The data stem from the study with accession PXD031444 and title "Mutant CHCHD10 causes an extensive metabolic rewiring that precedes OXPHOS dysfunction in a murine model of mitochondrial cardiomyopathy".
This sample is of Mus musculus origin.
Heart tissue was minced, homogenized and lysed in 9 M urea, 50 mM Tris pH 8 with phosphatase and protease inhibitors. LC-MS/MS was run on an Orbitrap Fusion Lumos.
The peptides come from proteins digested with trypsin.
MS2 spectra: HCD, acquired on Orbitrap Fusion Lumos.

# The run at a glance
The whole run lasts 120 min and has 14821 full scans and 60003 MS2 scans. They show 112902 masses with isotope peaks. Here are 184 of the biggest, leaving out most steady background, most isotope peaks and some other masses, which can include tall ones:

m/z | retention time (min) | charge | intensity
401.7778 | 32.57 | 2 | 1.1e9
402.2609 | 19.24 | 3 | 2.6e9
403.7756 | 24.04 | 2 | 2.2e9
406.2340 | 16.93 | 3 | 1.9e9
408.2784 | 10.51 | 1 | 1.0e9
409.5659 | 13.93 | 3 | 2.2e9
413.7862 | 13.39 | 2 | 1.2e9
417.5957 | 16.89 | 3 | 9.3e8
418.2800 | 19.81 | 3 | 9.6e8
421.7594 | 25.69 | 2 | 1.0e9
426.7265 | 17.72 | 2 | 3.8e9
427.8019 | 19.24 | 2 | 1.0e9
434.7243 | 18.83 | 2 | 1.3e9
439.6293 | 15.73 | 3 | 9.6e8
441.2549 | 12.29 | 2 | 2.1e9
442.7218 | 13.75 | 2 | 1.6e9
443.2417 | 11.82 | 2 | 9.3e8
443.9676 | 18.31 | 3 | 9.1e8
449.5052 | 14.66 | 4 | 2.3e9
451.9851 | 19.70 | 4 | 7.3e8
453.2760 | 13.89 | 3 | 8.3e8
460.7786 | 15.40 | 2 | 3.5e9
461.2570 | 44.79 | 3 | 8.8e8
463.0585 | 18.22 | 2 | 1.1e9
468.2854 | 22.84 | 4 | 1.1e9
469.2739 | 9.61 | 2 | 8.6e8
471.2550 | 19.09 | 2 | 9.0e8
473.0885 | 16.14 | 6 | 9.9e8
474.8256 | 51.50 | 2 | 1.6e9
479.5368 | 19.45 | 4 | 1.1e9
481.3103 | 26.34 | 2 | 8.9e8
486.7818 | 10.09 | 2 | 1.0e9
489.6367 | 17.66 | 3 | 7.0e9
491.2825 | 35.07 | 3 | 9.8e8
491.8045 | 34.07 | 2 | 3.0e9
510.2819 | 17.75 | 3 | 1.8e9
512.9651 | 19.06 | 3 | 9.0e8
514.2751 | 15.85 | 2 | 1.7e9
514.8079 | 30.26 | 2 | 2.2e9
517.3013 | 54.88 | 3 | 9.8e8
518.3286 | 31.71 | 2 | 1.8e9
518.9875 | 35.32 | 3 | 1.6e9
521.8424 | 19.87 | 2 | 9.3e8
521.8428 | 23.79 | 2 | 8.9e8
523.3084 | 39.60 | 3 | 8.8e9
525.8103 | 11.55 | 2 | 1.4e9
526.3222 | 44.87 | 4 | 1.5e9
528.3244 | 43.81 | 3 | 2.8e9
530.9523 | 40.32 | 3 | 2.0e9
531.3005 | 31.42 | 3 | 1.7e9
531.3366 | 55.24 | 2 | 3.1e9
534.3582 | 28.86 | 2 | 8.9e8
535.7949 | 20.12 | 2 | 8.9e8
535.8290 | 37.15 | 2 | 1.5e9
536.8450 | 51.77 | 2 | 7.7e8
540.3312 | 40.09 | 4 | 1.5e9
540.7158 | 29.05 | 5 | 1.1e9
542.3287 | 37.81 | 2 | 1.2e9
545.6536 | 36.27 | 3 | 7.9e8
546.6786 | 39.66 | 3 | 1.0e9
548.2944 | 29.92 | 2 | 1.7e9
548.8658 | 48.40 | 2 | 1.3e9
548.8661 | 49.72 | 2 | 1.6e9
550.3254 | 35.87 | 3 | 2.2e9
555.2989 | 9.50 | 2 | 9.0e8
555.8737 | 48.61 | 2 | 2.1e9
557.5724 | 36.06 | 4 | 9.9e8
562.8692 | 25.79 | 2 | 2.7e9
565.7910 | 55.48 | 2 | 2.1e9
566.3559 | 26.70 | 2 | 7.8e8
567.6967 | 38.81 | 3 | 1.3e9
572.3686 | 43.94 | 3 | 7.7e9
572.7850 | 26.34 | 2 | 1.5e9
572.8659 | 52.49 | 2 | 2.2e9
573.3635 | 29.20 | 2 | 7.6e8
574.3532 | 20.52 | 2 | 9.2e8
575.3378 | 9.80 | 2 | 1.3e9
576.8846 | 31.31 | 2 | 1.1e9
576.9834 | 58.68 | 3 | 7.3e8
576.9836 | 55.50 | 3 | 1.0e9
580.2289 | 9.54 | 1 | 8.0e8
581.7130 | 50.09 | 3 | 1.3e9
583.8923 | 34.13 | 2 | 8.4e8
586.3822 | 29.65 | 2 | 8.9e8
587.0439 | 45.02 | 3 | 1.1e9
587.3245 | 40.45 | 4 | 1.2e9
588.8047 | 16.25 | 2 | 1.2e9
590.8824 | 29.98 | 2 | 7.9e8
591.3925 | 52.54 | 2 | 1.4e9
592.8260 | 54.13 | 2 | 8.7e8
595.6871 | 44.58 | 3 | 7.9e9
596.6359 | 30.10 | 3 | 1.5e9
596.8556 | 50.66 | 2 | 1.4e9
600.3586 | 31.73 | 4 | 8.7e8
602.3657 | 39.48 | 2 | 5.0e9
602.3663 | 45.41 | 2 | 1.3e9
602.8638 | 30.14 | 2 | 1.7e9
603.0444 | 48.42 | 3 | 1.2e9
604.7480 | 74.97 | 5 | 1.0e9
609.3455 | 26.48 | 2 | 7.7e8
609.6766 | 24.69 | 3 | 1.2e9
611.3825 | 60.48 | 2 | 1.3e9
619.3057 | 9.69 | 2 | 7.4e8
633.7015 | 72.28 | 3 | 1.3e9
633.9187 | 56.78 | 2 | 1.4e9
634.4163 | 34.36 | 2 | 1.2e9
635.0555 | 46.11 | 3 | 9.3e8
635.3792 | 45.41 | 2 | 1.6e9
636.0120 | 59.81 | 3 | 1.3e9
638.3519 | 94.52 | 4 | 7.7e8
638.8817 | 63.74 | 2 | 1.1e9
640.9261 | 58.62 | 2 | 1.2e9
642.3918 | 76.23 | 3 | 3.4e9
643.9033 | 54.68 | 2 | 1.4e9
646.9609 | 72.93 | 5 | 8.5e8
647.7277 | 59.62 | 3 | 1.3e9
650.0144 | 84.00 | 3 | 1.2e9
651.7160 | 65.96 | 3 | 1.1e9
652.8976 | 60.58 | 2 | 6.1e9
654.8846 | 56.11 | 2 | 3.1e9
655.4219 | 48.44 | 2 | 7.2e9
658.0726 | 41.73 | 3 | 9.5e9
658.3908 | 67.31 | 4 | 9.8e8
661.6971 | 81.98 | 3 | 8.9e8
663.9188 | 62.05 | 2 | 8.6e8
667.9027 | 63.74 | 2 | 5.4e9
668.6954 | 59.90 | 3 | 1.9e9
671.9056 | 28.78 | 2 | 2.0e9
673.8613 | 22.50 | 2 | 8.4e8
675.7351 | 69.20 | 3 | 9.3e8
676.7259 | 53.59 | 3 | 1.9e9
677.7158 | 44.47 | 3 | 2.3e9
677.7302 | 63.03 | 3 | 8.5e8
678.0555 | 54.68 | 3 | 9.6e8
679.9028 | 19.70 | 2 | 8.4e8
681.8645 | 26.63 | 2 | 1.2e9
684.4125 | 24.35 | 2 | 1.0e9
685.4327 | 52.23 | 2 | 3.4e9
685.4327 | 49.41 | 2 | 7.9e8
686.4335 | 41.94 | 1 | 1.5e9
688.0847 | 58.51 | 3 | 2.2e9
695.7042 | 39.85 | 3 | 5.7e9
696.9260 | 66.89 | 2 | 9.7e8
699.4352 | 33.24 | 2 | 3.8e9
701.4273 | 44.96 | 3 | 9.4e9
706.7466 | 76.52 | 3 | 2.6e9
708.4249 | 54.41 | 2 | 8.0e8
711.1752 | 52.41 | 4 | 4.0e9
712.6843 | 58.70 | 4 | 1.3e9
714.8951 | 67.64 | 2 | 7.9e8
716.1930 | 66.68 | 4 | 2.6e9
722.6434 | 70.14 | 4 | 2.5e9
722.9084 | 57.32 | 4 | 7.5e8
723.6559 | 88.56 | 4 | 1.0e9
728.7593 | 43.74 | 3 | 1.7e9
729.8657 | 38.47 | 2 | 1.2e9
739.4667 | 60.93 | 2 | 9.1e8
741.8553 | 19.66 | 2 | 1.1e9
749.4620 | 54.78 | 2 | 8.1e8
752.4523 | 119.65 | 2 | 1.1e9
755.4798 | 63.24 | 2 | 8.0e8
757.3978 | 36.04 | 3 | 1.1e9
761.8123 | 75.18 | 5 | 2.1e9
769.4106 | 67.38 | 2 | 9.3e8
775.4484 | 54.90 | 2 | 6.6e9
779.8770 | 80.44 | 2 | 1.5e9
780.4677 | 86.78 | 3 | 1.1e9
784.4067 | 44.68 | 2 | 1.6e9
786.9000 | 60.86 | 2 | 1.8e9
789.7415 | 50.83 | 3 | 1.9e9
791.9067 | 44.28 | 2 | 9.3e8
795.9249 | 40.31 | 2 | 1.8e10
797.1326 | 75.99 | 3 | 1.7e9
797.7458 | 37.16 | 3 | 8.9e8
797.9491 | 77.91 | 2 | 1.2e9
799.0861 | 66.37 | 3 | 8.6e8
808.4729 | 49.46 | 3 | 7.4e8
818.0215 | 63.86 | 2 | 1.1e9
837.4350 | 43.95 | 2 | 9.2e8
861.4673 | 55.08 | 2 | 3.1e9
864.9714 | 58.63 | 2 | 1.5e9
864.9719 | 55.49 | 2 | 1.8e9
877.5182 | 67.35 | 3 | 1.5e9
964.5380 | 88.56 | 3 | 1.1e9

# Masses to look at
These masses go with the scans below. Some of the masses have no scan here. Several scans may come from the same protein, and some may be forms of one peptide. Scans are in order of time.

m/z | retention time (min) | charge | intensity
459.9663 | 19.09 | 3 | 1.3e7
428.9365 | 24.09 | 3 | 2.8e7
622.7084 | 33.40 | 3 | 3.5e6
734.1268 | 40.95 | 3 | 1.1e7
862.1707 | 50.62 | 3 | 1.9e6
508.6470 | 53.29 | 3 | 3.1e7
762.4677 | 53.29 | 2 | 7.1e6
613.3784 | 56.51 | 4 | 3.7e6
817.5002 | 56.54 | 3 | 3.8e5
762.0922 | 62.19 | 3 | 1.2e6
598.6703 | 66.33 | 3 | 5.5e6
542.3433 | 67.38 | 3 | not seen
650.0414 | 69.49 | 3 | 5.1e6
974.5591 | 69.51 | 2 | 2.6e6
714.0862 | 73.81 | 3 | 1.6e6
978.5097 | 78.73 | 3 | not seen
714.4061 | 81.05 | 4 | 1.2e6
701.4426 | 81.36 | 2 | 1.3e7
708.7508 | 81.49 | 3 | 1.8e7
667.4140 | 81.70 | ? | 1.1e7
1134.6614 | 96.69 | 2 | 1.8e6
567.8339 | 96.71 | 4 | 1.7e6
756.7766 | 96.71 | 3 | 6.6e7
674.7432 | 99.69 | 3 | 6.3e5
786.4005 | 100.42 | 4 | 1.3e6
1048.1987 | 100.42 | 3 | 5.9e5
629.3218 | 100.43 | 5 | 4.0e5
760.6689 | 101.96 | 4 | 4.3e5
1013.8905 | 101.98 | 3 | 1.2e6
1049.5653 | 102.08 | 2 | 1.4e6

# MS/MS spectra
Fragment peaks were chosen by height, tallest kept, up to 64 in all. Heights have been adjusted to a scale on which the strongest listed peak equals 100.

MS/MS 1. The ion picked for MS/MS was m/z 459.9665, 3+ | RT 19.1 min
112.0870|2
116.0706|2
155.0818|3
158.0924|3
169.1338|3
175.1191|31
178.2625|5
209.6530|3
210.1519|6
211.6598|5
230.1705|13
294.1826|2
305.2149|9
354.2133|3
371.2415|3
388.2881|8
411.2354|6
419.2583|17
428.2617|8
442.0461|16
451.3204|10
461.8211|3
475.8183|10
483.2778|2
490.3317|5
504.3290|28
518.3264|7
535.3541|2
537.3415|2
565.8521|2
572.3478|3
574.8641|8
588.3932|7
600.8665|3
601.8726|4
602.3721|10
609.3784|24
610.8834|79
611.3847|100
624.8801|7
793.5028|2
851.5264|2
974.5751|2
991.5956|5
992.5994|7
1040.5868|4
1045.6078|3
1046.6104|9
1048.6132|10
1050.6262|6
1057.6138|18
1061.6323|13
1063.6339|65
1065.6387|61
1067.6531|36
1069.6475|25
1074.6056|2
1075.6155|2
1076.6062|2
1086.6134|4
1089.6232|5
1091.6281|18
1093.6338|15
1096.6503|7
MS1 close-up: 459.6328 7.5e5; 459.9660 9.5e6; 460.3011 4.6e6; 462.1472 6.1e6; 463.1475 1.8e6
Candidates:
1. [TMTpro]-NVK[TMTpro]GPVR (prob. 0.99)
From: Small ribosomal subunit protein eS28 (Rps28, P62858)
Peak labels: 112.0870 is imm(R-NH3), 158.0924 is y1-NH3, 175.1191 is y1, 305.2149 is intact tag, 354.2133 is y3-NH3, 371.2415 is y3, 411.2354 is y4-NH3, 419.2583 is b1, 428.2617 is y4, 475.8183 is b3(2+), 490.3317 is a2, 504.3290 is b4(2+), 518.3264 is b2

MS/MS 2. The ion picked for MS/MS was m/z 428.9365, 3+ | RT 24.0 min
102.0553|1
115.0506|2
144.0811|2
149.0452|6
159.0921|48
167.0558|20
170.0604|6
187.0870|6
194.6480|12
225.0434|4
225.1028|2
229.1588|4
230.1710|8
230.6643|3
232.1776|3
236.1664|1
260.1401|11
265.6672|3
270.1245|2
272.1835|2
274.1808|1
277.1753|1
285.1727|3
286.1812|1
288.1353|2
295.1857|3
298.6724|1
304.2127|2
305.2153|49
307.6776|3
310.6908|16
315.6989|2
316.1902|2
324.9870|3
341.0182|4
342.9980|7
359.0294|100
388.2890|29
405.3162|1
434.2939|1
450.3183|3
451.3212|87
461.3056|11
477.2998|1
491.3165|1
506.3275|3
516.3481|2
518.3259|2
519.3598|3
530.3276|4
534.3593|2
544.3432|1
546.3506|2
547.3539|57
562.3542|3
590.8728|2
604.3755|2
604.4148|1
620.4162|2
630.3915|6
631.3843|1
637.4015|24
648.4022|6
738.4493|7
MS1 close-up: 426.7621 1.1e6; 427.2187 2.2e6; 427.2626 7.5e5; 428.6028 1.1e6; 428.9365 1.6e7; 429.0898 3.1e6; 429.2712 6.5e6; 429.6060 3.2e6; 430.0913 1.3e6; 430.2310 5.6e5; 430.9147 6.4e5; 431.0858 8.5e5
Candidates: no reliable match

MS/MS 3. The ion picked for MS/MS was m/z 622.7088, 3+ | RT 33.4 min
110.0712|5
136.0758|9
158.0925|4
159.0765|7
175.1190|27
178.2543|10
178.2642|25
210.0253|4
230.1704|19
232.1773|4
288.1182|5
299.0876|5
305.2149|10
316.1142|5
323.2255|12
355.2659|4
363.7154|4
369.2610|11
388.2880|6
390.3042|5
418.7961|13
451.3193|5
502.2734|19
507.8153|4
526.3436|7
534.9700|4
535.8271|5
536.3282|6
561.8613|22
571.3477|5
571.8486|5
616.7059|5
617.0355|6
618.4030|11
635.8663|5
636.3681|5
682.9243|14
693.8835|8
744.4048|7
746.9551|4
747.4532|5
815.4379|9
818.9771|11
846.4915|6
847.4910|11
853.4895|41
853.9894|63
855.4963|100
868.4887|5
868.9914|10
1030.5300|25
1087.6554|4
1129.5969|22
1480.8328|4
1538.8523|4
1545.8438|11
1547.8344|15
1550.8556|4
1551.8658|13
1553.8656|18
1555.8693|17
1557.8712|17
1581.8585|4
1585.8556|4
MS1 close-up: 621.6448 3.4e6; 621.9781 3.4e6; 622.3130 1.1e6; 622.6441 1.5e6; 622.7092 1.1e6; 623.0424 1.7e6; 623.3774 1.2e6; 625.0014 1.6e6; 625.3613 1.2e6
Candidates:
1. [TMTpro]-K[TMTpro]VSQALEQQAR (prob. 0.99)
From: Bone marrow stromal antigen 2 (Bst2, Q8R2Q8)
Peak labels: 158.0925 is y1-NH3, 175.1190 is y1, 305.2149 is intact tag, 369.2610 is b1(2+), 418.7961 is b2(2+), 502.2734 is y4, 526.3436 is b4(2+), 561.8613 is b5(2+), 616.7059 is parent-H2O(3+), 617.0355 is parent-NH3(3+), 618.4030 is b6(2+), 682.9243 is b7(2+), 744.4048 is y6, 746.9551 is b8(2+), 747.4532 is b8(2+) iso1, 815.4379 is y7, 1030.5300 is y9, 1129.5969 is y10

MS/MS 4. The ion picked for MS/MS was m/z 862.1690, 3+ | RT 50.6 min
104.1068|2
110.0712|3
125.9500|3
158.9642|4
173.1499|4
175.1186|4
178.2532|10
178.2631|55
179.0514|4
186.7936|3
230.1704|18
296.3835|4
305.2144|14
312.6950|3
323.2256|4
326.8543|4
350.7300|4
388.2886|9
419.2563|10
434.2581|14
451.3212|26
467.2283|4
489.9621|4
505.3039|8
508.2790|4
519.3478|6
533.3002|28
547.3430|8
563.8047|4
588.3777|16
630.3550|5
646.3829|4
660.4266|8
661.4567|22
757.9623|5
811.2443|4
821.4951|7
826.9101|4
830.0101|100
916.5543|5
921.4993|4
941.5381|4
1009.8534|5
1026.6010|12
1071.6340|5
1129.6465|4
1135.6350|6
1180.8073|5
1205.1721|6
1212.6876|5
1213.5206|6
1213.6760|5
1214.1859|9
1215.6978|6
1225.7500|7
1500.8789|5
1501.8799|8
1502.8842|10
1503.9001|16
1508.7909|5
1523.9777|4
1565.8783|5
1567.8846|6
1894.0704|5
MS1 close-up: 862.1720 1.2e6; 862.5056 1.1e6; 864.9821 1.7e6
Candidates:
1. [TMTpro]-NNPPTLEGNYSK[TMTpro]PLK[TMTpro] (prob. 0.99)
From: Serine/threonine-protein kinase 24 (Stk24, Q99KH8)
Peak labels: 305.2144 is intact tag, 419.2563 is b1, 451.3212 is y1, 505.3039 is a2, 533.3002 is b2, 630.3550 is b3, 661.4567 is y3, 757.9623 is y8(2+), 941.5381 is b6, 1026.6010 is y13(2+)

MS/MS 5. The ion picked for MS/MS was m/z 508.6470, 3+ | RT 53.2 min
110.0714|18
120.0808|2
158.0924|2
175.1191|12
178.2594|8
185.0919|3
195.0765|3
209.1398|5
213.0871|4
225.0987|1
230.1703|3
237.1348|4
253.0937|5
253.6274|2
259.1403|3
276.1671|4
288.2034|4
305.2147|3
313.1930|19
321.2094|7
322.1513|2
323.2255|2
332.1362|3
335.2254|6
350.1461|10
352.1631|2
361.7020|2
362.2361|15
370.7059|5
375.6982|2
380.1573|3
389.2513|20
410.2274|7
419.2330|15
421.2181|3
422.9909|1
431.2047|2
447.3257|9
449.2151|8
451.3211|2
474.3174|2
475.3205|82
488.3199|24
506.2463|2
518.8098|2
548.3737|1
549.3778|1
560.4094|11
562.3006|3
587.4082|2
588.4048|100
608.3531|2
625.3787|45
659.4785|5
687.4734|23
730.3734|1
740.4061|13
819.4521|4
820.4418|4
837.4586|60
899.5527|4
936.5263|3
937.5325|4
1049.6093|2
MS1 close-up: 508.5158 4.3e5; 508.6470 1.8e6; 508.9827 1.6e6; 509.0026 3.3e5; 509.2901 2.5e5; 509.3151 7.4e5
Candidates:
1. [TMTpro]-GLLVPDHVITR (prob. 0.99)
From: Adenylate kinase 4, mitochondrial (Ak4, Q9WUR9)
Peak labels: 110.0714 is imm(H), 158.0924 is y1-NH3, 175.1191 is y1, 185.0919 is PD-CO internal, 209.1398 is HV-CO internal, 213.0871 is PD internal, 225.0987 is DH-CO internal, 237.1348 is HV internal, 253.0937 is DH internal, 259.1403 is y2-NH3, 276.1671 is y2, 305.2147 is intact tag, 313.1930 is y5(2+), 350.1461 is PDH internal, 352.1631 is DHV internal, 361.7020 is y6-H2O(2+), 362.2361 is b1, 370.7059 is y6(2+), 389.2513 is y3, 410.2274 is y7-H2O(2+), 419.2330 is y7(2+), 447.3257 is a2, 449.2151 is VPDH internal, 475.3205 is b2, 488.3199 is y4, 518.8098 is b7(2+), 560.4094 is a3, 562.3006 is PDHVI internal, 588.4048 is b3, 608.3531 is y5-NH3, 625.3787 is y5, 659.4785 is a4, 687.4734 is b4, 740.4061 is y6, 819.4521 is y7-H2O, 837.4586 is y7, 899.5527 is b6, 936.5263 is y8, 937.5325 is y8 iso1, 1049.6093 is y9

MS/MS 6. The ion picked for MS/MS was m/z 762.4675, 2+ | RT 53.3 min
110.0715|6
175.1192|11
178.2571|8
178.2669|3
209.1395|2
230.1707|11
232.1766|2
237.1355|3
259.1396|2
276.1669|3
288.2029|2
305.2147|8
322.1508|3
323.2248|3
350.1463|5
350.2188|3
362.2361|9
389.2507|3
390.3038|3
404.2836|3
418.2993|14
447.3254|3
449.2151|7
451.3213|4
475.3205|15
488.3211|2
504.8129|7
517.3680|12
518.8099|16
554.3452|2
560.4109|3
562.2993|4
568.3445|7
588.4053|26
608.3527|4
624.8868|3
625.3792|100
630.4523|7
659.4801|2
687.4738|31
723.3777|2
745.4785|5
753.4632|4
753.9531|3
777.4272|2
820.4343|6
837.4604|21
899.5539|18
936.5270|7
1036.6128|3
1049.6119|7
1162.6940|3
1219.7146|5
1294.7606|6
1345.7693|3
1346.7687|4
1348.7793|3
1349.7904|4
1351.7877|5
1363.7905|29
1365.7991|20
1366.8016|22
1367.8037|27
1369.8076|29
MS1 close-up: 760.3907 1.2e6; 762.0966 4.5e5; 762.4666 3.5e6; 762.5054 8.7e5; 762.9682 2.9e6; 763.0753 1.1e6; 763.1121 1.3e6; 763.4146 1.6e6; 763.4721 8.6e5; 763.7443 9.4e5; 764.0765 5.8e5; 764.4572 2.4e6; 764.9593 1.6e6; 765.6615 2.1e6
Same neutral mass as scan 5, at another charge and at about the same time. Recurring here: that scan's y1, y2, y3, y4, y5, y7, y8 and y9.
Candidates:
1. [TMTpro]-GLLVPDHVITR (prob. 0.99)
From: Adenylate kinase 4, mitochondrial (Ak4, Q9WUR9)
Peak labels: 110.0715 is imm(H), 175.1192 is y1, 209.1395 is HV-CO internal, 237.1355 is HV internal, 259.1396 is y2-NH3, 276.1669 is y2, 305.2147 is intact tag, 350.1463 is PDH internal, 350.2188 is HVI internal, 362.2361 is b1, 389.2507 is y3, 447.3254 is a2, 449.2151 is VPDH internal, 475.3205 is b2, 488.3211 is y4, 518.8099 is b7(2+), 560.4109 is a3, 562.2993 is PDHVI internal, 568.3445 is b8(2+), 588.4053 is b3, 608.3527 is y5-NH3, 624.8868 is b9(2+), 625.3792 is y5, 659.4801 is a4, 687.4738 is b4, 723.3777 is y6-NH3, 753.4632 is parent-H2O(2+), 753.9531 is parent-NH3(2+), 820.4343 is y7-NH3, 837.4604 is y7, 899.5539 is b6, 936.5270 is y8, 1036.6128 is b7, 1049.6119 is y9, 1162.6940 is y10

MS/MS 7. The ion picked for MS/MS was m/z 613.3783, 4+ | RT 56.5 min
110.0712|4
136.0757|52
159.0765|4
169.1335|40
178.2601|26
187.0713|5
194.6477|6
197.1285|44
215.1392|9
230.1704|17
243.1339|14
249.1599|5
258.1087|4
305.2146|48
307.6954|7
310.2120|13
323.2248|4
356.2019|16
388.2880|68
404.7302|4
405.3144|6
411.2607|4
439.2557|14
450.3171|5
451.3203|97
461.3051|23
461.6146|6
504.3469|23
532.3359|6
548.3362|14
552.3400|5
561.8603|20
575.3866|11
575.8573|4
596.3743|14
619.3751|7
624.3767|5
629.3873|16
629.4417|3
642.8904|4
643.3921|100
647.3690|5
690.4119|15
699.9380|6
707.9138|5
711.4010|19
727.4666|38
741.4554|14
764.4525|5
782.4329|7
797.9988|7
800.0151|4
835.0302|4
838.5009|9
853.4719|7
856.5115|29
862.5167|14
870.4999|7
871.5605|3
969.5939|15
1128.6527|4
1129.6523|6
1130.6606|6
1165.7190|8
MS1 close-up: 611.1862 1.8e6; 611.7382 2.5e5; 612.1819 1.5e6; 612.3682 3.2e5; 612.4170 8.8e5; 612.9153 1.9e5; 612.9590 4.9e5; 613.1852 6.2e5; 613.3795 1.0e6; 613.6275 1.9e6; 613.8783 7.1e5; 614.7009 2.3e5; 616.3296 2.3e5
Candidates:
1. YK[TMTpro]DAAK[TMTpro]PVIELYK[TMTpro] (prob. 0.99)
From: Adenylate kinase 4, mitochondrial (Ak4, Q9WUR9)
Peak labels: 136.0757 is imm(Y), 159.0765 is DA-CO internal, 169.1335 is PV-CO internal, 187.0713 is DA internal, 197.1285 is PV internal, 215.1392 is IE-CO internal, 243.1339 is IE internal, 258.1087 is DAA internal, 305.2146 is intact tag, 307.6954 is y2(2+), 310.2120 is PVI internal, 356.2019 is b3(2+), 439.2557 is PVIE internal, 451.3203 is y1, 461.6146 is b7(3+), 504.3469 is AK[TMTpro] internal, 532.3359 is b9(3+), 548.3362 is K[TMTpro]D internal, 552.3400 is PVIEL internal, 575.3866 is AAK[TMTpro] internal, 596.3743 is b2, 619.3751 is K[TMTpro]DA internal, 643.3921 is b6(2+), 690.4119 is K[TMTpro]DAA internal, 711.4010 is b3, 727.4666 is y3, 741.4554 is b8(2+), 782.4329 is b4, 797.9988 is b9(2+), 835.0302 is y9(2+), 838.5009 is y4-H2O, 853.4719 is b5, 856.5115 is y4, 862.5167 is b10(2+), 969.5939 is y5, 1165.7190 is y7

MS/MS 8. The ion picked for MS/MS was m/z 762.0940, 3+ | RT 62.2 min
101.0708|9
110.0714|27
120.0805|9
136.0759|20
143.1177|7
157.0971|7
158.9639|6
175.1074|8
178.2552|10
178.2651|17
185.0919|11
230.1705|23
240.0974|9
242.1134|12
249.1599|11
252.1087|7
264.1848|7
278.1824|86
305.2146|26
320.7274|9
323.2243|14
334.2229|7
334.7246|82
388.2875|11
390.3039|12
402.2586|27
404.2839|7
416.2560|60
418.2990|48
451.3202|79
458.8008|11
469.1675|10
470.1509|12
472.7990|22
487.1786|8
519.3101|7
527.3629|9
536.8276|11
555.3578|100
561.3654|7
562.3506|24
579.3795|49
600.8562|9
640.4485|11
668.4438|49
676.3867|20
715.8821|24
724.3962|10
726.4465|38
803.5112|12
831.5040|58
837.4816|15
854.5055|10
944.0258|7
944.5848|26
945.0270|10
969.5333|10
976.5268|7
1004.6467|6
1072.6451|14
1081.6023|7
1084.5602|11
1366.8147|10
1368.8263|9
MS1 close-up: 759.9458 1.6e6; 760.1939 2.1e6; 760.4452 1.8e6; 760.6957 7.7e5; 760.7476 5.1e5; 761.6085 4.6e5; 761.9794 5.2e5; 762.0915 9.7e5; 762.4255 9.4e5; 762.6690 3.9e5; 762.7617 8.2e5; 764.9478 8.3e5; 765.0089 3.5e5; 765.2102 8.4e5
Candidates:
1. [TMTpro]-IHLYIQQDDQFQK[TMTpro] (prob. 0.99)
From: Elongator complex protein 2 (Elp2, Q91WG4)
Peak labels: 101.0708 is imm(Q), 110.0714 is imm(H), 120.0805 is imm(F), 136.0759 is imm(Y), 278.1824 is b2(2+), 305.2146 is intact tag, 334.7246 is b3(2+), 390.3039 is a1, 416.2560 is b4(2+), 418.2990 is b1, 451.3202 is y1, 472.7990 is b5(2+), 487.1786 is QQDD internal, 527.3629 is a2, 536.8276 is b6(2+), 555.3578 is b2, 561.3654 is y2-H2O, 562.3506 is y2-NH3, 579.3795 is y2, 600.8562 is b7(2+), 640.4485 is a3, 668.4438 is b3, 715.8821 is b9(2+), 726.4465 is y3, 803.5112 is a4, 831.5040 is b4, 837.4816 is y4-NH3, 854.5055 is y4, 944.5848 is b5, 969.5333 is y5, 1072.6451 is b6, 1084.5602 is y6

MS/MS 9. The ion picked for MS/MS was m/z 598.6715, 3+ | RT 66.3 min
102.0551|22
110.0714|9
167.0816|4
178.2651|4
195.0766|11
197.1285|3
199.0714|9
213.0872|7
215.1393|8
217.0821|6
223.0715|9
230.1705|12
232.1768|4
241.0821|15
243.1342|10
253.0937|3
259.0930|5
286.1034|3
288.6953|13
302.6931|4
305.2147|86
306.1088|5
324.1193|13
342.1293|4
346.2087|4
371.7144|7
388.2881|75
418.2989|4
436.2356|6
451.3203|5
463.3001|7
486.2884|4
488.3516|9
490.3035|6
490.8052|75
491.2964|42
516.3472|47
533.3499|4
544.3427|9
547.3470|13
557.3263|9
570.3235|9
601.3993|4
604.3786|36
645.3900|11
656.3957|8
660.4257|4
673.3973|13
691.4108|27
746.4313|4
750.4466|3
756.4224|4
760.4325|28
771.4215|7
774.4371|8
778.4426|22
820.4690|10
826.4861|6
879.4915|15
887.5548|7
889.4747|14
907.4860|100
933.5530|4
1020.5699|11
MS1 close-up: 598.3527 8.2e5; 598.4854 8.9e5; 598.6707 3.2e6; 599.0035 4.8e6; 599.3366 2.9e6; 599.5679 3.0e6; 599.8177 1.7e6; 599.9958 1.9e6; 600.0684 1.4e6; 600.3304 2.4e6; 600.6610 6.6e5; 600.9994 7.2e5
Candidates:
1. [TMTpro]-LPM[Oxidation]ASSLEHGK[TMTpro] (prob. 0.90)
From: Spectrin beta chain (Sptbn2, Q68FG2)
Peak labels: 102.0551 is imm(E), 110.0714 is imm(H), 305.2147 is intact tag, 418.2989 is b1, 451.3203 is y1, 645.3900 is y3, 756.4224 is y4-H2O, 774.4371 is y4, 820.4690 is b5, 879.4915 is a6, 889.4747 is b6-H2O, 907.4860 is b6, 1020.5699 is b7

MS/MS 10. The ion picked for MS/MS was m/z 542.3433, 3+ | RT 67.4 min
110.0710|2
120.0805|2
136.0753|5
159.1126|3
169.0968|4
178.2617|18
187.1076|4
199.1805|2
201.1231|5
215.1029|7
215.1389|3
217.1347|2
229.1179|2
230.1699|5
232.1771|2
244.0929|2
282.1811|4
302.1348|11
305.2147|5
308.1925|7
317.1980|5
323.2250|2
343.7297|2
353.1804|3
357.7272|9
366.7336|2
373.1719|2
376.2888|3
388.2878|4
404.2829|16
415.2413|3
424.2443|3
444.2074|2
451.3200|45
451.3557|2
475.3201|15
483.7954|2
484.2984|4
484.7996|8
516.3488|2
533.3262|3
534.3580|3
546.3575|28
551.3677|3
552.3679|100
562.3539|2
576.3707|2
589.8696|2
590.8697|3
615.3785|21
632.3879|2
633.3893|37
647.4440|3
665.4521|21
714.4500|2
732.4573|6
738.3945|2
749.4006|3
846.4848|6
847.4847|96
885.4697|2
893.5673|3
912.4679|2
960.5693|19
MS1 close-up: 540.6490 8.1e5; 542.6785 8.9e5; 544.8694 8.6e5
Candidates:
1. [TMTpro]-VAASVDLITK[TMTpro] (prob. 0.99)
From: Fatty acid synthase (Fasn, P19096)
Peak labels: 159.1126 is SV-CO internal, 169.0968 is SV-H2O internal, 187.1076 is SV internal, 201.1231 is DL-CO internal, 215.1029 is VD internal, 215.1389 is IT internal, 229.1179 is DL internal, 302.1348 is SVD internal, 305.2147 is intact tag, 373.1719 is ASVD internal, 376.2888 is a1, 404.2829 is b1, 451.3200 is y1, 475.3201 is b2, 534.3580 is y2-H2O, 546.3575 is b3, 552.3679 is y2, 615.3785 is b4-H2O, 633.3893 is b4, 647.4440 is y3-H2O, 665.4521 is y3, 714.4500 is b5-H2O, 732.4573 is b5, 847.4847 is b6, 893.5673 is y5, 960.5693 is b7

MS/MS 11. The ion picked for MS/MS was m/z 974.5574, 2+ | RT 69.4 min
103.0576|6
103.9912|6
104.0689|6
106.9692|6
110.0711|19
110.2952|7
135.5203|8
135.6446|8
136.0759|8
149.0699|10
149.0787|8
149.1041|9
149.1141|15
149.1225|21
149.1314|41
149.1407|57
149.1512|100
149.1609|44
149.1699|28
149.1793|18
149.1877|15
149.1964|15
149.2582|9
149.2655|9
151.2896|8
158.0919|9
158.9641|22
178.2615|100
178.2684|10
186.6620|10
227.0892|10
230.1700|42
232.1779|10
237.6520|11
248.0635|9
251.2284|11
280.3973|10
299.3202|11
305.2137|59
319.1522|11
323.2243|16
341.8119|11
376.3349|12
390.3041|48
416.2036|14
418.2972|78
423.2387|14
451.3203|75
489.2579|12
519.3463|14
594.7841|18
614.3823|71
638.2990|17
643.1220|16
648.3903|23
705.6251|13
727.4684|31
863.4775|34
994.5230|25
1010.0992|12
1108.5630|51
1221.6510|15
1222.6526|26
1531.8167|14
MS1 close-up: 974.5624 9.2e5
Candidates:
1. [TMTpro]-ITETNMNIIYK[TMTpro] (prob. 0.99)
From: Mitochondrial calcium uniporter regulator 1 (Mcur1, Q9CXD6)
Peak labels: 136.0759 is imm(Y), 305.2137 is intact tag, 390.3041 is a1, 418.2972 is b1, 451.3203 is y1, 519.3463 is b2, 614.3823 is y2, 648.3903 is b3, 727.4684 is y3, 863.4775 is b5, 994.5230 is b6, 1108.5630 is b7, 1221.6510 is b8

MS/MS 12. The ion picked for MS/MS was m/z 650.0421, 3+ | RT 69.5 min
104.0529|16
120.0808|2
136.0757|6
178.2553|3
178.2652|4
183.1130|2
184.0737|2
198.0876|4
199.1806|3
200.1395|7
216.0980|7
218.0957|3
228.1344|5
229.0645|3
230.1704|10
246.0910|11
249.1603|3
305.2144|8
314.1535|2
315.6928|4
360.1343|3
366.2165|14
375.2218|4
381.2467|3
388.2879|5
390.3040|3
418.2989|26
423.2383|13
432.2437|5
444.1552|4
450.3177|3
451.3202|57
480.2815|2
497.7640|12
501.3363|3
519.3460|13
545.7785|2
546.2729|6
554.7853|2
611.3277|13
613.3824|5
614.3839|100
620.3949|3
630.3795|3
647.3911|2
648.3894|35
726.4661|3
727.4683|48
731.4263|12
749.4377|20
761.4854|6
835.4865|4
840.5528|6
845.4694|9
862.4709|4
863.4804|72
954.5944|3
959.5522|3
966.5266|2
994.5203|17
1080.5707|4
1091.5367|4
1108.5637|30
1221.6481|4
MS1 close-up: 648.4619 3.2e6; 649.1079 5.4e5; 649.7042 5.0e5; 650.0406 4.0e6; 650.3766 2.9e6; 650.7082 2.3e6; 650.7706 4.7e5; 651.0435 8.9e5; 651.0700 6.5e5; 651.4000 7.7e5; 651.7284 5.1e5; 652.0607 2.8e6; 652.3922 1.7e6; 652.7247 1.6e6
Same neutral mass as scan 11, at another charge and at about the same time. The peaks in common include that scan's b3, b5, b6, b7, b8, y1, y2 and y3.
Candidates:
1. [TMTpro]-ITETNMNIIYK[TMTpro] (prob. 0.99)
From: Mitochondrial calcium uniporter regulator 1 (Mcur1, Q9CXD6)
Peak labels: 104.0529 is imm(M), 136.0757 is imm(Y), 198.0876 is TN-H2O internal, 200.1395 is NI-CO internal, 216.0980 is TN internal, 218.0957 is NM-CO internal, 228.1344 is NI internal, 246.0910 is NM internal, 305.2144 is intact tag, 360.1343 is NMN internal, 390.3040 is a1, 418.2989 is b1, 451.3202 is y1, 501.3363 is b2-H2O, 519.3460 is b2, 614.3839 is y2, 620.3949 is a3, 630.3795 is b3-H2O, 648.3894 is b3, 727.4683 is y3, 731.4263 is b4-H2O, 749.4377 is b4, 835.4865 is a5, 840.5528 is y4, 845.4694 is b5-H2O, 863.4804 is b5, 954.5944 is y5, 966.5266 is a6, 994.5203 is b6, 1080.5707 is a7, 1091.5367 is b7-NH3, 1108.5637 is b7, 1221.6481 is b8

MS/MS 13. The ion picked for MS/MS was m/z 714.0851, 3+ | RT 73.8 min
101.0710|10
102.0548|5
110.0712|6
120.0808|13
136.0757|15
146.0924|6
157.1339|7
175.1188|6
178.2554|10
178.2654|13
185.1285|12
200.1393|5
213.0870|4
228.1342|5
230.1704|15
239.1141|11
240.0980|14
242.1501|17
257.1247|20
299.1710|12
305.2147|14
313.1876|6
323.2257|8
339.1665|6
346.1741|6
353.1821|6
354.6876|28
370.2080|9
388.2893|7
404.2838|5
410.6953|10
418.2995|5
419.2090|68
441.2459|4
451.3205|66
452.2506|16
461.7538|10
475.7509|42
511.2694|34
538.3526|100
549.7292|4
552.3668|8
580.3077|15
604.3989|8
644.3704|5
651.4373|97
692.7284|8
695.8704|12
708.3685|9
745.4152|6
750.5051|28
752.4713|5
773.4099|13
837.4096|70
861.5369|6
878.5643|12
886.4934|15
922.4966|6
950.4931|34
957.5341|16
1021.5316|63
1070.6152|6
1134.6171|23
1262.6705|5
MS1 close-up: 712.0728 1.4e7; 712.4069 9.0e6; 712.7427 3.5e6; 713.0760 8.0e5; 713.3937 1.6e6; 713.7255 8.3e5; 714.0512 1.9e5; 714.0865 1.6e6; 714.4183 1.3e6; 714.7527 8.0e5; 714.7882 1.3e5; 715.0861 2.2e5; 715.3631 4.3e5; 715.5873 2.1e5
Candidates:
1. [TMTpro]-M[Oxidation]QQEIALQQVLSK[TMTpro] (prob. 0.99)
From: Mitochondrial calcium uniporter regulator 1 (Mcur1, Q9CXD6)
Peak labels: 101.0710 is imm(Q), 102.0548 is imm(E), 157.1339 is IA-CO internal, 185.1285 is IA internal, 200.1393 is QV-CO internal, 228.1342 is QV internal, 242.1501 is LQ internal, 257.1247 is QQ internal, 305.2147 is intact tag, 313.1876 is ALQ internal, 370.2080 is LQQ internal, 441.2459 is ALQQ internal, 451.3205 is y1, 452.2506 is b1, 538.3526 is y2, 580.3077 is b2, 644.3704 is b3-CH4SO, 651.4373 is y3, 708.3685 is b3, 750.5051 is y4, 773.4099 is b4-CH4SO, 837.4096 is b4, 861.5369 is y5-NH3, 878.5643 is y5, 886.4934 is b5-CH4SO, 922.4966 is a5, 950.4931 is b5, 957.5341 is b6-CH4SO, 1021.5316 is b6, 1070.6152 is parent(2+), 1134.6171 is b7, 1262.6705 is b8

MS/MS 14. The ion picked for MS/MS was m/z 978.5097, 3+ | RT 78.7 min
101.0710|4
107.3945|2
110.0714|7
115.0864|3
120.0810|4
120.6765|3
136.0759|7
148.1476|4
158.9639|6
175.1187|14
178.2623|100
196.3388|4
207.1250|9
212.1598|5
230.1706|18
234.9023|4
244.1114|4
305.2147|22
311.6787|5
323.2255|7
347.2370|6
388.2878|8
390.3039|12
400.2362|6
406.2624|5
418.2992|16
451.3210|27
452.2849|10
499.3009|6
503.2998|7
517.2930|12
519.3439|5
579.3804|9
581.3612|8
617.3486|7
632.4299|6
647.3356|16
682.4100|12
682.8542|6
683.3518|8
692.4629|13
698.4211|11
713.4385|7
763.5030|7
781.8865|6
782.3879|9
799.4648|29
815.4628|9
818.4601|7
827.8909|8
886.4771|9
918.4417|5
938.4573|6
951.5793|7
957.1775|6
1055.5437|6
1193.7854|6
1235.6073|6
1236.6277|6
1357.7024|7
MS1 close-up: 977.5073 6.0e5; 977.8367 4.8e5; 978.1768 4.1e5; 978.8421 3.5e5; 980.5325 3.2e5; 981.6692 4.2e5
Candidates:
1. [TMTpro]-FVFTPHMEAEC[Carbamidomethyl]LSESTALQK[TMTpro] (prob. 0.99)
From: Fatty acid synthase (Fasn, P19096)
Peak labels: 101.0710 is imm(Q), 110.0714 is imm(H), 120.0810 is imm(F), 305.2147 is intact tag, 451.3210 is y1, 452.2849 is b1, 517.2930 is b6(2+), 579.3804 is y2, 647.3356 is b8(2+), 682.8542 is b9(2+), 683.3518 is b9(2+) iso1, 692.4629 is y3, 698.4211 is b3, 763.5030 is y4, 799.4648 is b4, 918.4417 is b13-H2O(2+), 951.5793 is y6

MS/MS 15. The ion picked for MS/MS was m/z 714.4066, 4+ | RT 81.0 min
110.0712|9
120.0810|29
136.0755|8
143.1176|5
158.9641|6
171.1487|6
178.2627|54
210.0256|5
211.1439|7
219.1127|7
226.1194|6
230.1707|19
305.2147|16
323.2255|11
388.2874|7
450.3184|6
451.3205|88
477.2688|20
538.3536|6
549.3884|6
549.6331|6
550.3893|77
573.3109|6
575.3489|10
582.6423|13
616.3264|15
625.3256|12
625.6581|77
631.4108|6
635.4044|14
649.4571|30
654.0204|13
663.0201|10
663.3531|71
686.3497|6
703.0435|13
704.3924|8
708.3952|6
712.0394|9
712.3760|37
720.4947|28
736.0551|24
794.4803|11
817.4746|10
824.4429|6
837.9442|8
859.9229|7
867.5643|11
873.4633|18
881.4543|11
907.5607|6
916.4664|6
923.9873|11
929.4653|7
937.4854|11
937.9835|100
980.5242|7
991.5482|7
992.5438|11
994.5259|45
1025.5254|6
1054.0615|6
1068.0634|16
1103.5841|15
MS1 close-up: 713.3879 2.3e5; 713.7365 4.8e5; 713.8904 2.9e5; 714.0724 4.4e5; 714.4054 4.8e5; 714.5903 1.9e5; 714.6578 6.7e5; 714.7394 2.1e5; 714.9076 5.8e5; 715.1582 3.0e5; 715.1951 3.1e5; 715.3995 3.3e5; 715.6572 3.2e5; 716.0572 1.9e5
Candidates:
1. [TMTpro]-EREK[TMTpro]YDNMAELFAVVK[TMTpro] (prob. 0.99)
From: Vacuolar protein sorting-associated protein 28 homolog (Vps28, Q9D1C8)
Peak labels: 120.0810 is imm(F), 136.0755 is imm(Y), 219.1127 is FA internal, 305.2147 is intact tag, 451.3205 is y1, 477.2688 is b6(3+), 550.3893 is y2, 582.6423 is b9(3+), 625.6581 is b10(3+), 649.4571 is y3, 663.3531 is b11(3+), 712.3760 is b12(3+), 720.4947 is y4, 736.0551 is b13(3+), 837.9442 is b8(2+), 867.5643 is y5, 873.4633 is b9(2+), 929.4653 is b10-NH3(2+), 937.9835 is b10(2+), 994.5259 is b11(2+), 1068.0634 is b12(2+), 1103.5841 is b13(2+)

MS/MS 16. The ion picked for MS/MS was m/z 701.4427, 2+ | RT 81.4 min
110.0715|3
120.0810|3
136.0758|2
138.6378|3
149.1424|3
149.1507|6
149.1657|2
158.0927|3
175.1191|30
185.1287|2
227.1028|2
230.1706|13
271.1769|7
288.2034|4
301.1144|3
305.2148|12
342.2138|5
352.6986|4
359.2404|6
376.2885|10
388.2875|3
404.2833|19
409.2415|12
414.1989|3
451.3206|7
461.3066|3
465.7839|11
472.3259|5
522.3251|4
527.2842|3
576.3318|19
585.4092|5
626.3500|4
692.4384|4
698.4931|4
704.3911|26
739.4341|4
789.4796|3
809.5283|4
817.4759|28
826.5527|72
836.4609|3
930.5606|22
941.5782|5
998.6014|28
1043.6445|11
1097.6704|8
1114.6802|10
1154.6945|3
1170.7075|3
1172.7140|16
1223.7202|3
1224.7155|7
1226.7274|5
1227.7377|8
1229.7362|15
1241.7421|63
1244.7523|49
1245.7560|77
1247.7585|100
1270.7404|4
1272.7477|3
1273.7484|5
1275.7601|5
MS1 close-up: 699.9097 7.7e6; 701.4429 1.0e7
Candidates:
1. [TMTpro]-VGDQILLAIR (prob. 0.99)
From: Large ribosomal subunit protein uL14m (Mrpl14, Q9D1I6)
Peak labels: 158.0927 is y1-NH3, 175.1191 is y1, 185.1287 is LA internal, 271.1769 is y2-NH3, 288.2034 is y2, 301.1144 is GDQ internal, 305.2148 is intact tag, 342.2138 is y3-NH3, 359.2404 is y3, 376.2885 is a1, 404.2833 is b1, 414.1989 is GDQI internal, 461.3066 is b2, 472.3259 is y4, 576.3318 is b3, 585.4092 is y5, 692.4384 is parent-H2O(2+), 698.4931 is y6, 704.3911 is b4, 789.4796 is a5, 809.5283 is y7-NH3, 817.4759 is b5, 826.5527 is y7, 930.5606 is b6, 941.5782 is y8, 998.6014 is y9, 1043.6445 is b7, 1114.6802 is b8

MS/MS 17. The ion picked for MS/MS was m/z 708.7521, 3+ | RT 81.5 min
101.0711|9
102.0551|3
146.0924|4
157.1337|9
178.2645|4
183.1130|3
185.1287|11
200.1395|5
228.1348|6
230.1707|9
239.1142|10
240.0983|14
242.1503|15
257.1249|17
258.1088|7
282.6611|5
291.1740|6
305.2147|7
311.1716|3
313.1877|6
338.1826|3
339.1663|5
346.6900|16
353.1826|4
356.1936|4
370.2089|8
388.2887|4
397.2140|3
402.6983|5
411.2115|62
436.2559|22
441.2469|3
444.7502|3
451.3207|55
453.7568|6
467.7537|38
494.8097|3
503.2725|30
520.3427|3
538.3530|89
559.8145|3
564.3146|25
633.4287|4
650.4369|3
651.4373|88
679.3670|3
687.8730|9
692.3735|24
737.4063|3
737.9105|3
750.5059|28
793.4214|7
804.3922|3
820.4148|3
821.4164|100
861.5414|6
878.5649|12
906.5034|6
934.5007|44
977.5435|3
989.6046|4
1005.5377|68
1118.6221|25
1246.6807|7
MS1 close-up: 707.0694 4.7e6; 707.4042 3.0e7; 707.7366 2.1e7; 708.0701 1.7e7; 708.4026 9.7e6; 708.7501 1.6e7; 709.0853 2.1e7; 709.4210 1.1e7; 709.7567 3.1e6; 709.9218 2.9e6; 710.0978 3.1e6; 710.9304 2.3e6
Against scan 13, this peptide measures about 16.00 Da lighter. Recurring here: that scan's y1, y2, y3, y4 and y5. Shifted by that mass: that scan's b1 to 436.2559, b2 to 564.3146, b3 to 692.3735, b4 to 821.4164, b5 to 934.5007.
Candidates:
1. [TMTpro]-MQQEIALQQVLSK[TMTpro] (prob. 0.99)
From: Mitochondrial calcium uniporter regulator 1 (Mcur1, Q9CXD6)
Peak labels: 101.0711 is imm(Q), 102.0551 is imm(E), 157.1337 is IA-CO internal, 185.1287 is IA internal, 200.1395 is QV-CO internal, 228.1348 is QV internal, 240.0983 is QE-H2O internal, 242.1503 is LQ internal, 257.1249 is QQ internal, 258.1088 is QE internal, 305.2147 is intact tag, 313.1877 is ALQ internal, 356.1936 is QQV internal, 370.2089 is LQQ internal, 436.2559 is b1, 441.2469 is ALQQ internal, 451.3207 is y1, 494.8097 is y6-H2O(2+), 520.3427 is y2-H2O, 538.3530 is y2, 564.3146 is b2, 633.4287 is y3-H2O, 651.4373 is y3, 692.3735 is b3, 750.5059 is y4, 793.4214 is a4, 804.3922 is b4-NH3, 821.4164 is b4, 861.5414 is y5-NH3, 878.5649 is y5, 906.5034 is a5, 934.5007 is b5, 977.5435 is a6, 989.6046 is y6-NH3, 1005.5377 is b6, 1118.6221 is b7, 1246.6807 is b8

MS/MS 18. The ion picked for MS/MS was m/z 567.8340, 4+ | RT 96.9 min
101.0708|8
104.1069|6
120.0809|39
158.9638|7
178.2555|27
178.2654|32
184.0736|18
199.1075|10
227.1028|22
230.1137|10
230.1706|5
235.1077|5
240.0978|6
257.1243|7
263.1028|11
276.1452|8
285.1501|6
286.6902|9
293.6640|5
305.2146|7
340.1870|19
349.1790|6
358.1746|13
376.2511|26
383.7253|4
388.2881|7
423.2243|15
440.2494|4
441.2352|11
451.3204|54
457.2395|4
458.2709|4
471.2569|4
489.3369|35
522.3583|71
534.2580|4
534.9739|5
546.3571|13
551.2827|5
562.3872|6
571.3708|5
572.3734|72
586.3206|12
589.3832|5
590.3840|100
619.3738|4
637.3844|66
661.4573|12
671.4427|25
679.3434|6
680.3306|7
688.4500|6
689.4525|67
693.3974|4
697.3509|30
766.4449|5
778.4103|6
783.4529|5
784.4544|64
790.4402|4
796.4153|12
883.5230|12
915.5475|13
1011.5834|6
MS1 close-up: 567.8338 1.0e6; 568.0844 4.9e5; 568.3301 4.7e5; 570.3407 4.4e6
Candidates:
1. [TMTpro]-ALTVPELTQQVFDAK[TMTpro] (prob. 0.99)
From: Tubulin beta-5 chain (Tubb5, P99024)
Peak labels: 101.0708 is imm(Q), 120.0809 is imm(F), 199.1075 is PE-CO internal, 227.1028 is PE internal, 230.1137 is TQ internal, 235.1077 is FD-CO internal, 257.1243 is QQ internal, 263.1028 is FD internal, 305.2146 is intact tag, 340.1870 is PEL internal, 358.1746 is TQQ internal, 376.2511 is b1, 383.7253 is y4-H2O(2+), 441.2352 is PELT internal, 451.3204 is y1, 457.2395 is TQQV internal, 471.2569 is LTQQ internal, 489.3369 is b2, 522.3583 is y2, 562.3872 is a3, 572.3734 is b3-H2O, 590.3840 is b3, 619.3738 is y3-H2O, 637.3844 is y3, 661.4573 is a4, 671.4427 is b4-H2O, 689.4525 is b4, 697.3509 is PELTQQ internal, 766.4449 is y4-H2O, 784.4544 is y4, 790.4402 is y11(2+), 883.5230 is y5, 915.5475 is b6, 1011.5834 is y6

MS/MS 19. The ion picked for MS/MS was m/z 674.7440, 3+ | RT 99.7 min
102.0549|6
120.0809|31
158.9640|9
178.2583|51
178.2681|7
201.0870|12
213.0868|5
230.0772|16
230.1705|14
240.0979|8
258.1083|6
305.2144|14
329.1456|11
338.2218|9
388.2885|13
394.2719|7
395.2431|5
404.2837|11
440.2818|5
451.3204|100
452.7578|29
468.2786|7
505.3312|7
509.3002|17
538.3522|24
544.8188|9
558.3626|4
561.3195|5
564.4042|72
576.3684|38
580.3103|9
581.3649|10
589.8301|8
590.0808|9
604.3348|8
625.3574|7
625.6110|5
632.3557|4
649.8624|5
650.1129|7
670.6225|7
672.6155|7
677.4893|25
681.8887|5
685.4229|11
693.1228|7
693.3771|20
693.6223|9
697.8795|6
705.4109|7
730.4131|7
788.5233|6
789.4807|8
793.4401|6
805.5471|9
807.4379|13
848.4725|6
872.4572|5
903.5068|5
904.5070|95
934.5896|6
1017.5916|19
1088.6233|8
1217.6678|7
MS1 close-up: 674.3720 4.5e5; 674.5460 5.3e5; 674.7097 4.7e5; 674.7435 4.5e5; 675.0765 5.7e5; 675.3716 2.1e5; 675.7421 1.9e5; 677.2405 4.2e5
Candidates:
1. [TMTpro]-VTAVNDIAEQLLK[TMTpro] (prob. 0.99)
From: Spectrin beta chain (Sptbn2, Q68FG2)
Peak labels: 102.0549 is imm(E), 201.0870 is AE internal, 230.0772 is ND internal, 240.0979 is EQ-H2O internal, 258.1083 is EQ internal, 305.2144 is intact tag, 329.1456 is VND internal, 404.2837 is b1, 451.3204 is y1, 505.3312 is b2, 558.3626 is b3-H2O, 564.4042 is y2, 576.3684 is b3, 677.4893 is y3, 788.5233 is y4-NH3, 789.4807 is b5, 805.5471 is y4, 904.5070 is b6, 934.5896 is y5, 1017.5916 is b7, 1088.6233 is b8, 1217.6678 is b9

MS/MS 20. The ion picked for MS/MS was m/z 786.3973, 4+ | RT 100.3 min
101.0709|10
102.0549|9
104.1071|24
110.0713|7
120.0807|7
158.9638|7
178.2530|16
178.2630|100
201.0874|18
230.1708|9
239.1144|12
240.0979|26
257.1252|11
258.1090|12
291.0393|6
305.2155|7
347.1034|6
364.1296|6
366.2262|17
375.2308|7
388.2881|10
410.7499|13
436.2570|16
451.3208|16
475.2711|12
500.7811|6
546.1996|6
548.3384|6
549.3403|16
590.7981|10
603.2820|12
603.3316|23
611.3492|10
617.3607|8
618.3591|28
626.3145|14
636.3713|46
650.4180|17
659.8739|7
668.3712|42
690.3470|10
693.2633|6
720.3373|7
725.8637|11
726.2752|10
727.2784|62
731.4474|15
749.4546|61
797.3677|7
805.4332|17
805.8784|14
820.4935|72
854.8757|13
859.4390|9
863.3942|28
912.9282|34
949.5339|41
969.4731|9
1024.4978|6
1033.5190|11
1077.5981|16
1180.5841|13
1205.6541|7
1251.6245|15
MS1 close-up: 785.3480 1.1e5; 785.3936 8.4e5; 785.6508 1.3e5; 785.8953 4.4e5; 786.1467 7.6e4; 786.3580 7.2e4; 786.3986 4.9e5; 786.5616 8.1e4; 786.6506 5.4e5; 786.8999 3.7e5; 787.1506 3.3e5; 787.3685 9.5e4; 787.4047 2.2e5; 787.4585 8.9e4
Candidates:
1. [TMTpro]-MLSLAEQQLVDC[Carbamidomethyl]AQAFNNHGC[Carbamidomethyl]K[TMTpro] (prob. 0.99)
From: Pro-cathepsin H (Ctsh, P49935)
Peak labels: 101.0709 is imm(Q), 102.0549 is imm(E), 110.0713 is imm(H), 120.0807 is imm(F), 201.0874 is AE internal, 240.0979 is EQ-H2O internal, 257.1252 is QQ internal, 258.1090 is EQ internal, 305.2155 is intact tag, 347.1034 is DC[Carbamidomethyl]A internal, 436.2570 is b1, 451.3208 is y1, 549.3403 is b2, 590.7981 is y7(2+), 611.3492 is y2, 618.3591 is b3-H2O, 626.3145 is y8(2+), 636.3713 is b3, 668.3712 is y3, 690.3470 is y9(2+), 725.8637 is y10(2+), 731.4474 is b4-H2O, 749.4546 is b4, 797.3677 is y11-NH3(2+), 805.4332 is y4, 805.8784 is y11(2+), 820.4935 is b5, 854.8757 is y12-NH3(2+), 863.3942 is y12(2+), 912.9282 is y13(2+), 949.5339 is b6, 969.4731 is y14(2+), 1024.4978 is y15-H2O(2+), 1033.5190 is y6, 1077.5981 is b7, 1180.5841 is y7, 1205.6541 is b8, 1251.6245 is y8

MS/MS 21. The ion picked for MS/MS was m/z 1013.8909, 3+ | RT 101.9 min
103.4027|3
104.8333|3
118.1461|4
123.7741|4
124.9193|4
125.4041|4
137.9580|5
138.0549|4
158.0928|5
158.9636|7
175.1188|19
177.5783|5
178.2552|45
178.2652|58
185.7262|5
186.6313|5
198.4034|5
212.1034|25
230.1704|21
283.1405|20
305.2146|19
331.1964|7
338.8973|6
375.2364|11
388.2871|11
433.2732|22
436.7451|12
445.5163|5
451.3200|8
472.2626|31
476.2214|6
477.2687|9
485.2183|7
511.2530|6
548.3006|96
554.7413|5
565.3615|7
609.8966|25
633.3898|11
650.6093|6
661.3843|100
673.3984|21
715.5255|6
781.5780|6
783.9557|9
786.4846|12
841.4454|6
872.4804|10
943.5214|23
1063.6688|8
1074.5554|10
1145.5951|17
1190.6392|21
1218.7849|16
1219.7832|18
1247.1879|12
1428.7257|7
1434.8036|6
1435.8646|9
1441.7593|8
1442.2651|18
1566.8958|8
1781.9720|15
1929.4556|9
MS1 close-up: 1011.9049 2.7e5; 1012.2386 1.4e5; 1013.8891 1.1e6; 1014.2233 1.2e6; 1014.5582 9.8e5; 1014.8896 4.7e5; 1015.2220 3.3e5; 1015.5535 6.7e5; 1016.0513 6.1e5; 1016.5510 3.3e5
Candidates:
1. [TMTpro]-QDLPNAMAISEMTDK[TMTpro]LGLQSLR (prob. 0.99)
From: ADP-ribosylation factor 4 (Arf4, P61750)
Peak labels: 158.0928 is y1-NH3, 175.1188 is y1, 212.1034 is PN internal, 283.1405 is PNA internal, 305.2146 is intact tag, 375.2364 is y3, 433.2732 is b1, 485.2183 is PNAMA internal, 548.3006 is b2, 609.8966 is y8(2+), 633.3898 is a3, 661.3843 is b3, 673.3984 is y6, 786.4846 is y7, 872.4804 is b5, 943.5214 is b6, 1074.5554 is b7, 1145.5951 is b8, 1218.7849 is y8, 1219.7832 is y8 iso1, 1781.9720 is y13

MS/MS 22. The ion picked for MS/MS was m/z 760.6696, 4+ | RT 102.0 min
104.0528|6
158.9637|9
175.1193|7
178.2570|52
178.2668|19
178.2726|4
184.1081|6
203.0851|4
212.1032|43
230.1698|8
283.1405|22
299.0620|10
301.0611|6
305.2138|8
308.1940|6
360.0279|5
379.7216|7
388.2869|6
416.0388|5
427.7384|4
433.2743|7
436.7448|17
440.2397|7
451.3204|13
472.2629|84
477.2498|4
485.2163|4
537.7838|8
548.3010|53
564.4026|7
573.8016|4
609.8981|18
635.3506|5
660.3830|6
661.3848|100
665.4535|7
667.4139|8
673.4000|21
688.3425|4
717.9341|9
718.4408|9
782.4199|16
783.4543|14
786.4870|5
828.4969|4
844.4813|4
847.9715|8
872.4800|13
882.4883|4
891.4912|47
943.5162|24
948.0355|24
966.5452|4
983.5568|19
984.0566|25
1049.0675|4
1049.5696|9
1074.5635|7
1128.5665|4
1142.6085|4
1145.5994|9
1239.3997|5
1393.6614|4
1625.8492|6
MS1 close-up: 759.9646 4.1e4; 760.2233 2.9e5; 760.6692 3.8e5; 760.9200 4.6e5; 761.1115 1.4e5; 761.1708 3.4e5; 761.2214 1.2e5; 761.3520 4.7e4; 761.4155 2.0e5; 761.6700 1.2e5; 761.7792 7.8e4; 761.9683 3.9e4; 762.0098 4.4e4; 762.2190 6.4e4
Same neutral mass as scan 21, in a different charge state and at about the same time. The peaks in common include that scan's b5, b6, b7, b8, y1, y6, y7 and y8(2+).
Candidates:
1. [TMTpro]-QDLPNAMAISEMTDK[TMTpro]LGLQSLR (prob. 0.99)
From: ADP-ribosylation factor 4 (Arf4, P61750)
Peak labels: 104.0528 is imm(M), 175.1193 is y1, 184.1081 is PN-CO internal, 203.0851 is AM internal, 212.1032 is PN internal, 283.1405 is PNA internal, 305.2138 is intact tag, 433.2743 is b1, 485.2163 is PNAMA internal, 548.3010 is b2, 609.8981 is y8(2+), 661.3848 is b3, 667.4139 is y9(2+), 673.4000 is y6, 717.9341 is y10(2+), 718.4408 is DK[TMTpro]LG internal, 783.4543 is y11(2+), 786.4870 is y7, 844.4813 is a5, 847.9715 is y12(2+), 872.4800 is b5, 882.4883 is y13-H2O(2+), 891.4912 is y13(2+), 943.5162 is b6, 948.0355 is y14(2+), 983.5568 is y15(2+), 984.0566 is y15(2+) iso1, 1049.0675 is y16(2+), 1049.5696 is y16(2+) iso1, 1074.5635 is b7, 1128.5665 is b8-NH3, 1145.5994 is b8

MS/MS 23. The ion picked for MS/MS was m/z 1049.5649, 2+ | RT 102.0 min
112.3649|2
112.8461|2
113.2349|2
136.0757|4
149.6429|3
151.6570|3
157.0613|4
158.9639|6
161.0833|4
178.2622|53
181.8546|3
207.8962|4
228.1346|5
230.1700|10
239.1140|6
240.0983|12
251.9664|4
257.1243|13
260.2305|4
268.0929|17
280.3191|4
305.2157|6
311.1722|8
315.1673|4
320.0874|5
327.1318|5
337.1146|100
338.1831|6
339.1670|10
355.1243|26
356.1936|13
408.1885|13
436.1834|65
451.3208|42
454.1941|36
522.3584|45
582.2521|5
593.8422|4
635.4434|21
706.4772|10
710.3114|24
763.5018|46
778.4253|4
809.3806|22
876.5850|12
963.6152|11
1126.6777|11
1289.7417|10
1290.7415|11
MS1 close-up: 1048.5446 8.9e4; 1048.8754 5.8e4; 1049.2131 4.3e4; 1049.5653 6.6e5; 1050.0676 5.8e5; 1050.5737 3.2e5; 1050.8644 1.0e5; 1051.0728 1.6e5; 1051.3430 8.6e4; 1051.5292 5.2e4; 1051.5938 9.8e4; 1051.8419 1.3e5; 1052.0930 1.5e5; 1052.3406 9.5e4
Candidates: no peptide assigned

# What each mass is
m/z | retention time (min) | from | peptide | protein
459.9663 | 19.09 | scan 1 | [TMTpro]-NVK[TMTpro]GPVR | Rps28
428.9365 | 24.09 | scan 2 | unassigned | -
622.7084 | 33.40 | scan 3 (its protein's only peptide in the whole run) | [TMTpro]-K[TMTpro]VSQALEQQAR | Bst2 (rests on one peptide)
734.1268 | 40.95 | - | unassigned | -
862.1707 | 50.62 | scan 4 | [TMTpro]-NNPPTLEGNYSK[TMTpro]PLK[TMTpro] | Stk24
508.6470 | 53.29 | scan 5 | [TMTpro]-GLLVPDHVITR | Ak4
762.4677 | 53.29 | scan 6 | [TMTpro]-GLLVPDHVITR | Ak4
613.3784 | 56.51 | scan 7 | YK[TMTpro]DAAK[TMTpro]PVIELYK[TMTpro] | Ak4
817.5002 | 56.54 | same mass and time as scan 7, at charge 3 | YK[TMTpro]DAAK[TMTpro]PVIELYK[TMTpro] | Ak4
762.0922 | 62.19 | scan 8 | [TMTpro]-IHLYIQQDDQFQK[TMTpro] | Elp2
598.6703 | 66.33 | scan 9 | [TMTpro]-LPM[Oxidation]ASSLEHGK[TMTpro] | Sptbn2
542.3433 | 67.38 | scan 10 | [TMTpro]-VAASVDLITK[TMTpro] | Fasn
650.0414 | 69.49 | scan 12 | [TMTpro]-ITETNMNIIYK[TMTpro] | Mcur1
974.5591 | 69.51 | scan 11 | [TMTpro]-ITETNMNIIYK[TMTpro] | Mcur1
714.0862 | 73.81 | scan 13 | [TMTpro]-M[Oxidation]QQEIALQQVLSK[TMTpro] | Mcur1
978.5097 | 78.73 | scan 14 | [TMTpro]-FVFTPHMEAEC[Carbamidomethyl]LSESTALQK[TMTpro] | Fasn
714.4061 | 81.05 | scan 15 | [TMTpro]-EREK[TMTpro]YDNMAELFAVVK[TMTpro] | Vps28
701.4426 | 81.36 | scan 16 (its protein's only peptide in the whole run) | [TMTpro]-VGDQILLAIR | Mrpl14 (rests on one peptide)
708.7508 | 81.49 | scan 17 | [TMTpro]-MQQEIALQQVLSK[TMTpro] | Mcur1
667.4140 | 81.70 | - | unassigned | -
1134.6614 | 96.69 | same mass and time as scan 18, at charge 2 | [TMTpro]-ALTVPELTQQVFDAK[TMTpro] | Tubb5
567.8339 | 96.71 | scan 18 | [TMTpro]-ALTVPELTQQVFDAK[TMTpro] | Tubb5
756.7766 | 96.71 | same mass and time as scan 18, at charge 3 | [TMTpro]-ALTVPELTQQVFDAK[TMTpro] | Tubb5
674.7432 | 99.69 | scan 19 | [TMTpro]-VTAVNDIAEQLLK[TMTpro] | Sptbn2
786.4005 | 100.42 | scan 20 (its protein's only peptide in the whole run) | [TMTpro]-MLSLAEQQLVDC[Carbamidomethyl]AQAFNNHGC[Carbamidomethyl]K[TMTpro] | Ctsh (rests on one peptide)
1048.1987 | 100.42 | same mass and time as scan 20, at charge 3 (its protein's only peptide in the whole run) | [TMTpro]-MLSLAEQQLVDC[Carbamidomethyl]AQAFNNHGC[Carbamidomethyl]K[TMTpro] | Ctsh (rests on one peptide)
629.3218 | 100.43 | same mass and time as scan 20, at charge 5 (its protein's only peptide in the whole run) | [TMTpro]-MLSLAEQQLVDC[Carbamidomethyl]AQAFNNHGC[Carbamidomethyl]K[TMTpro] | Ctsh (rests on one peptide)
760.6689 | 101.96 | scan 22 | [TMTpro]-QDLPNAMAISEMTDK[TMTpro]LGLQSLR | Arf4
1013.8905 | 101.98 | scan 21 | [TMTpro]-QDLPNAMAISEMTDK[TMTpro]LGLQSLR | Arf4
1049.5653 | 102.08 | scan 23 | unassigned | -

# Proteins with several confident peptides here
- Scans 5, 6 and 7: 2 peptides of Adenylate kinase 4, mitochondrial (Ak4, Q9WUR9). These scans cover residues 61-71 and 174-186 of its 223 residues.
- Scans 9 and 19: 2 peptides of Spectrin beta chain (Sptbn2, Q68FG2). These scans cover residues 908-920 and 1508-1518 of its 2388 residues.
- Scans 10 and 14: 2 peptides of Fatty acid synthase (Fasn, P19096). These scans cover residues 1118-1137 and 2390-2399 of its 2504 residues.
- Scans 11, 12, 13 and 17: 2 peptides of Mitochondrial calcium uniporter regulator 1 (Mcur1, Q9CXD6). These scans cover residues 176-186 and 192-204 of its 340 residues.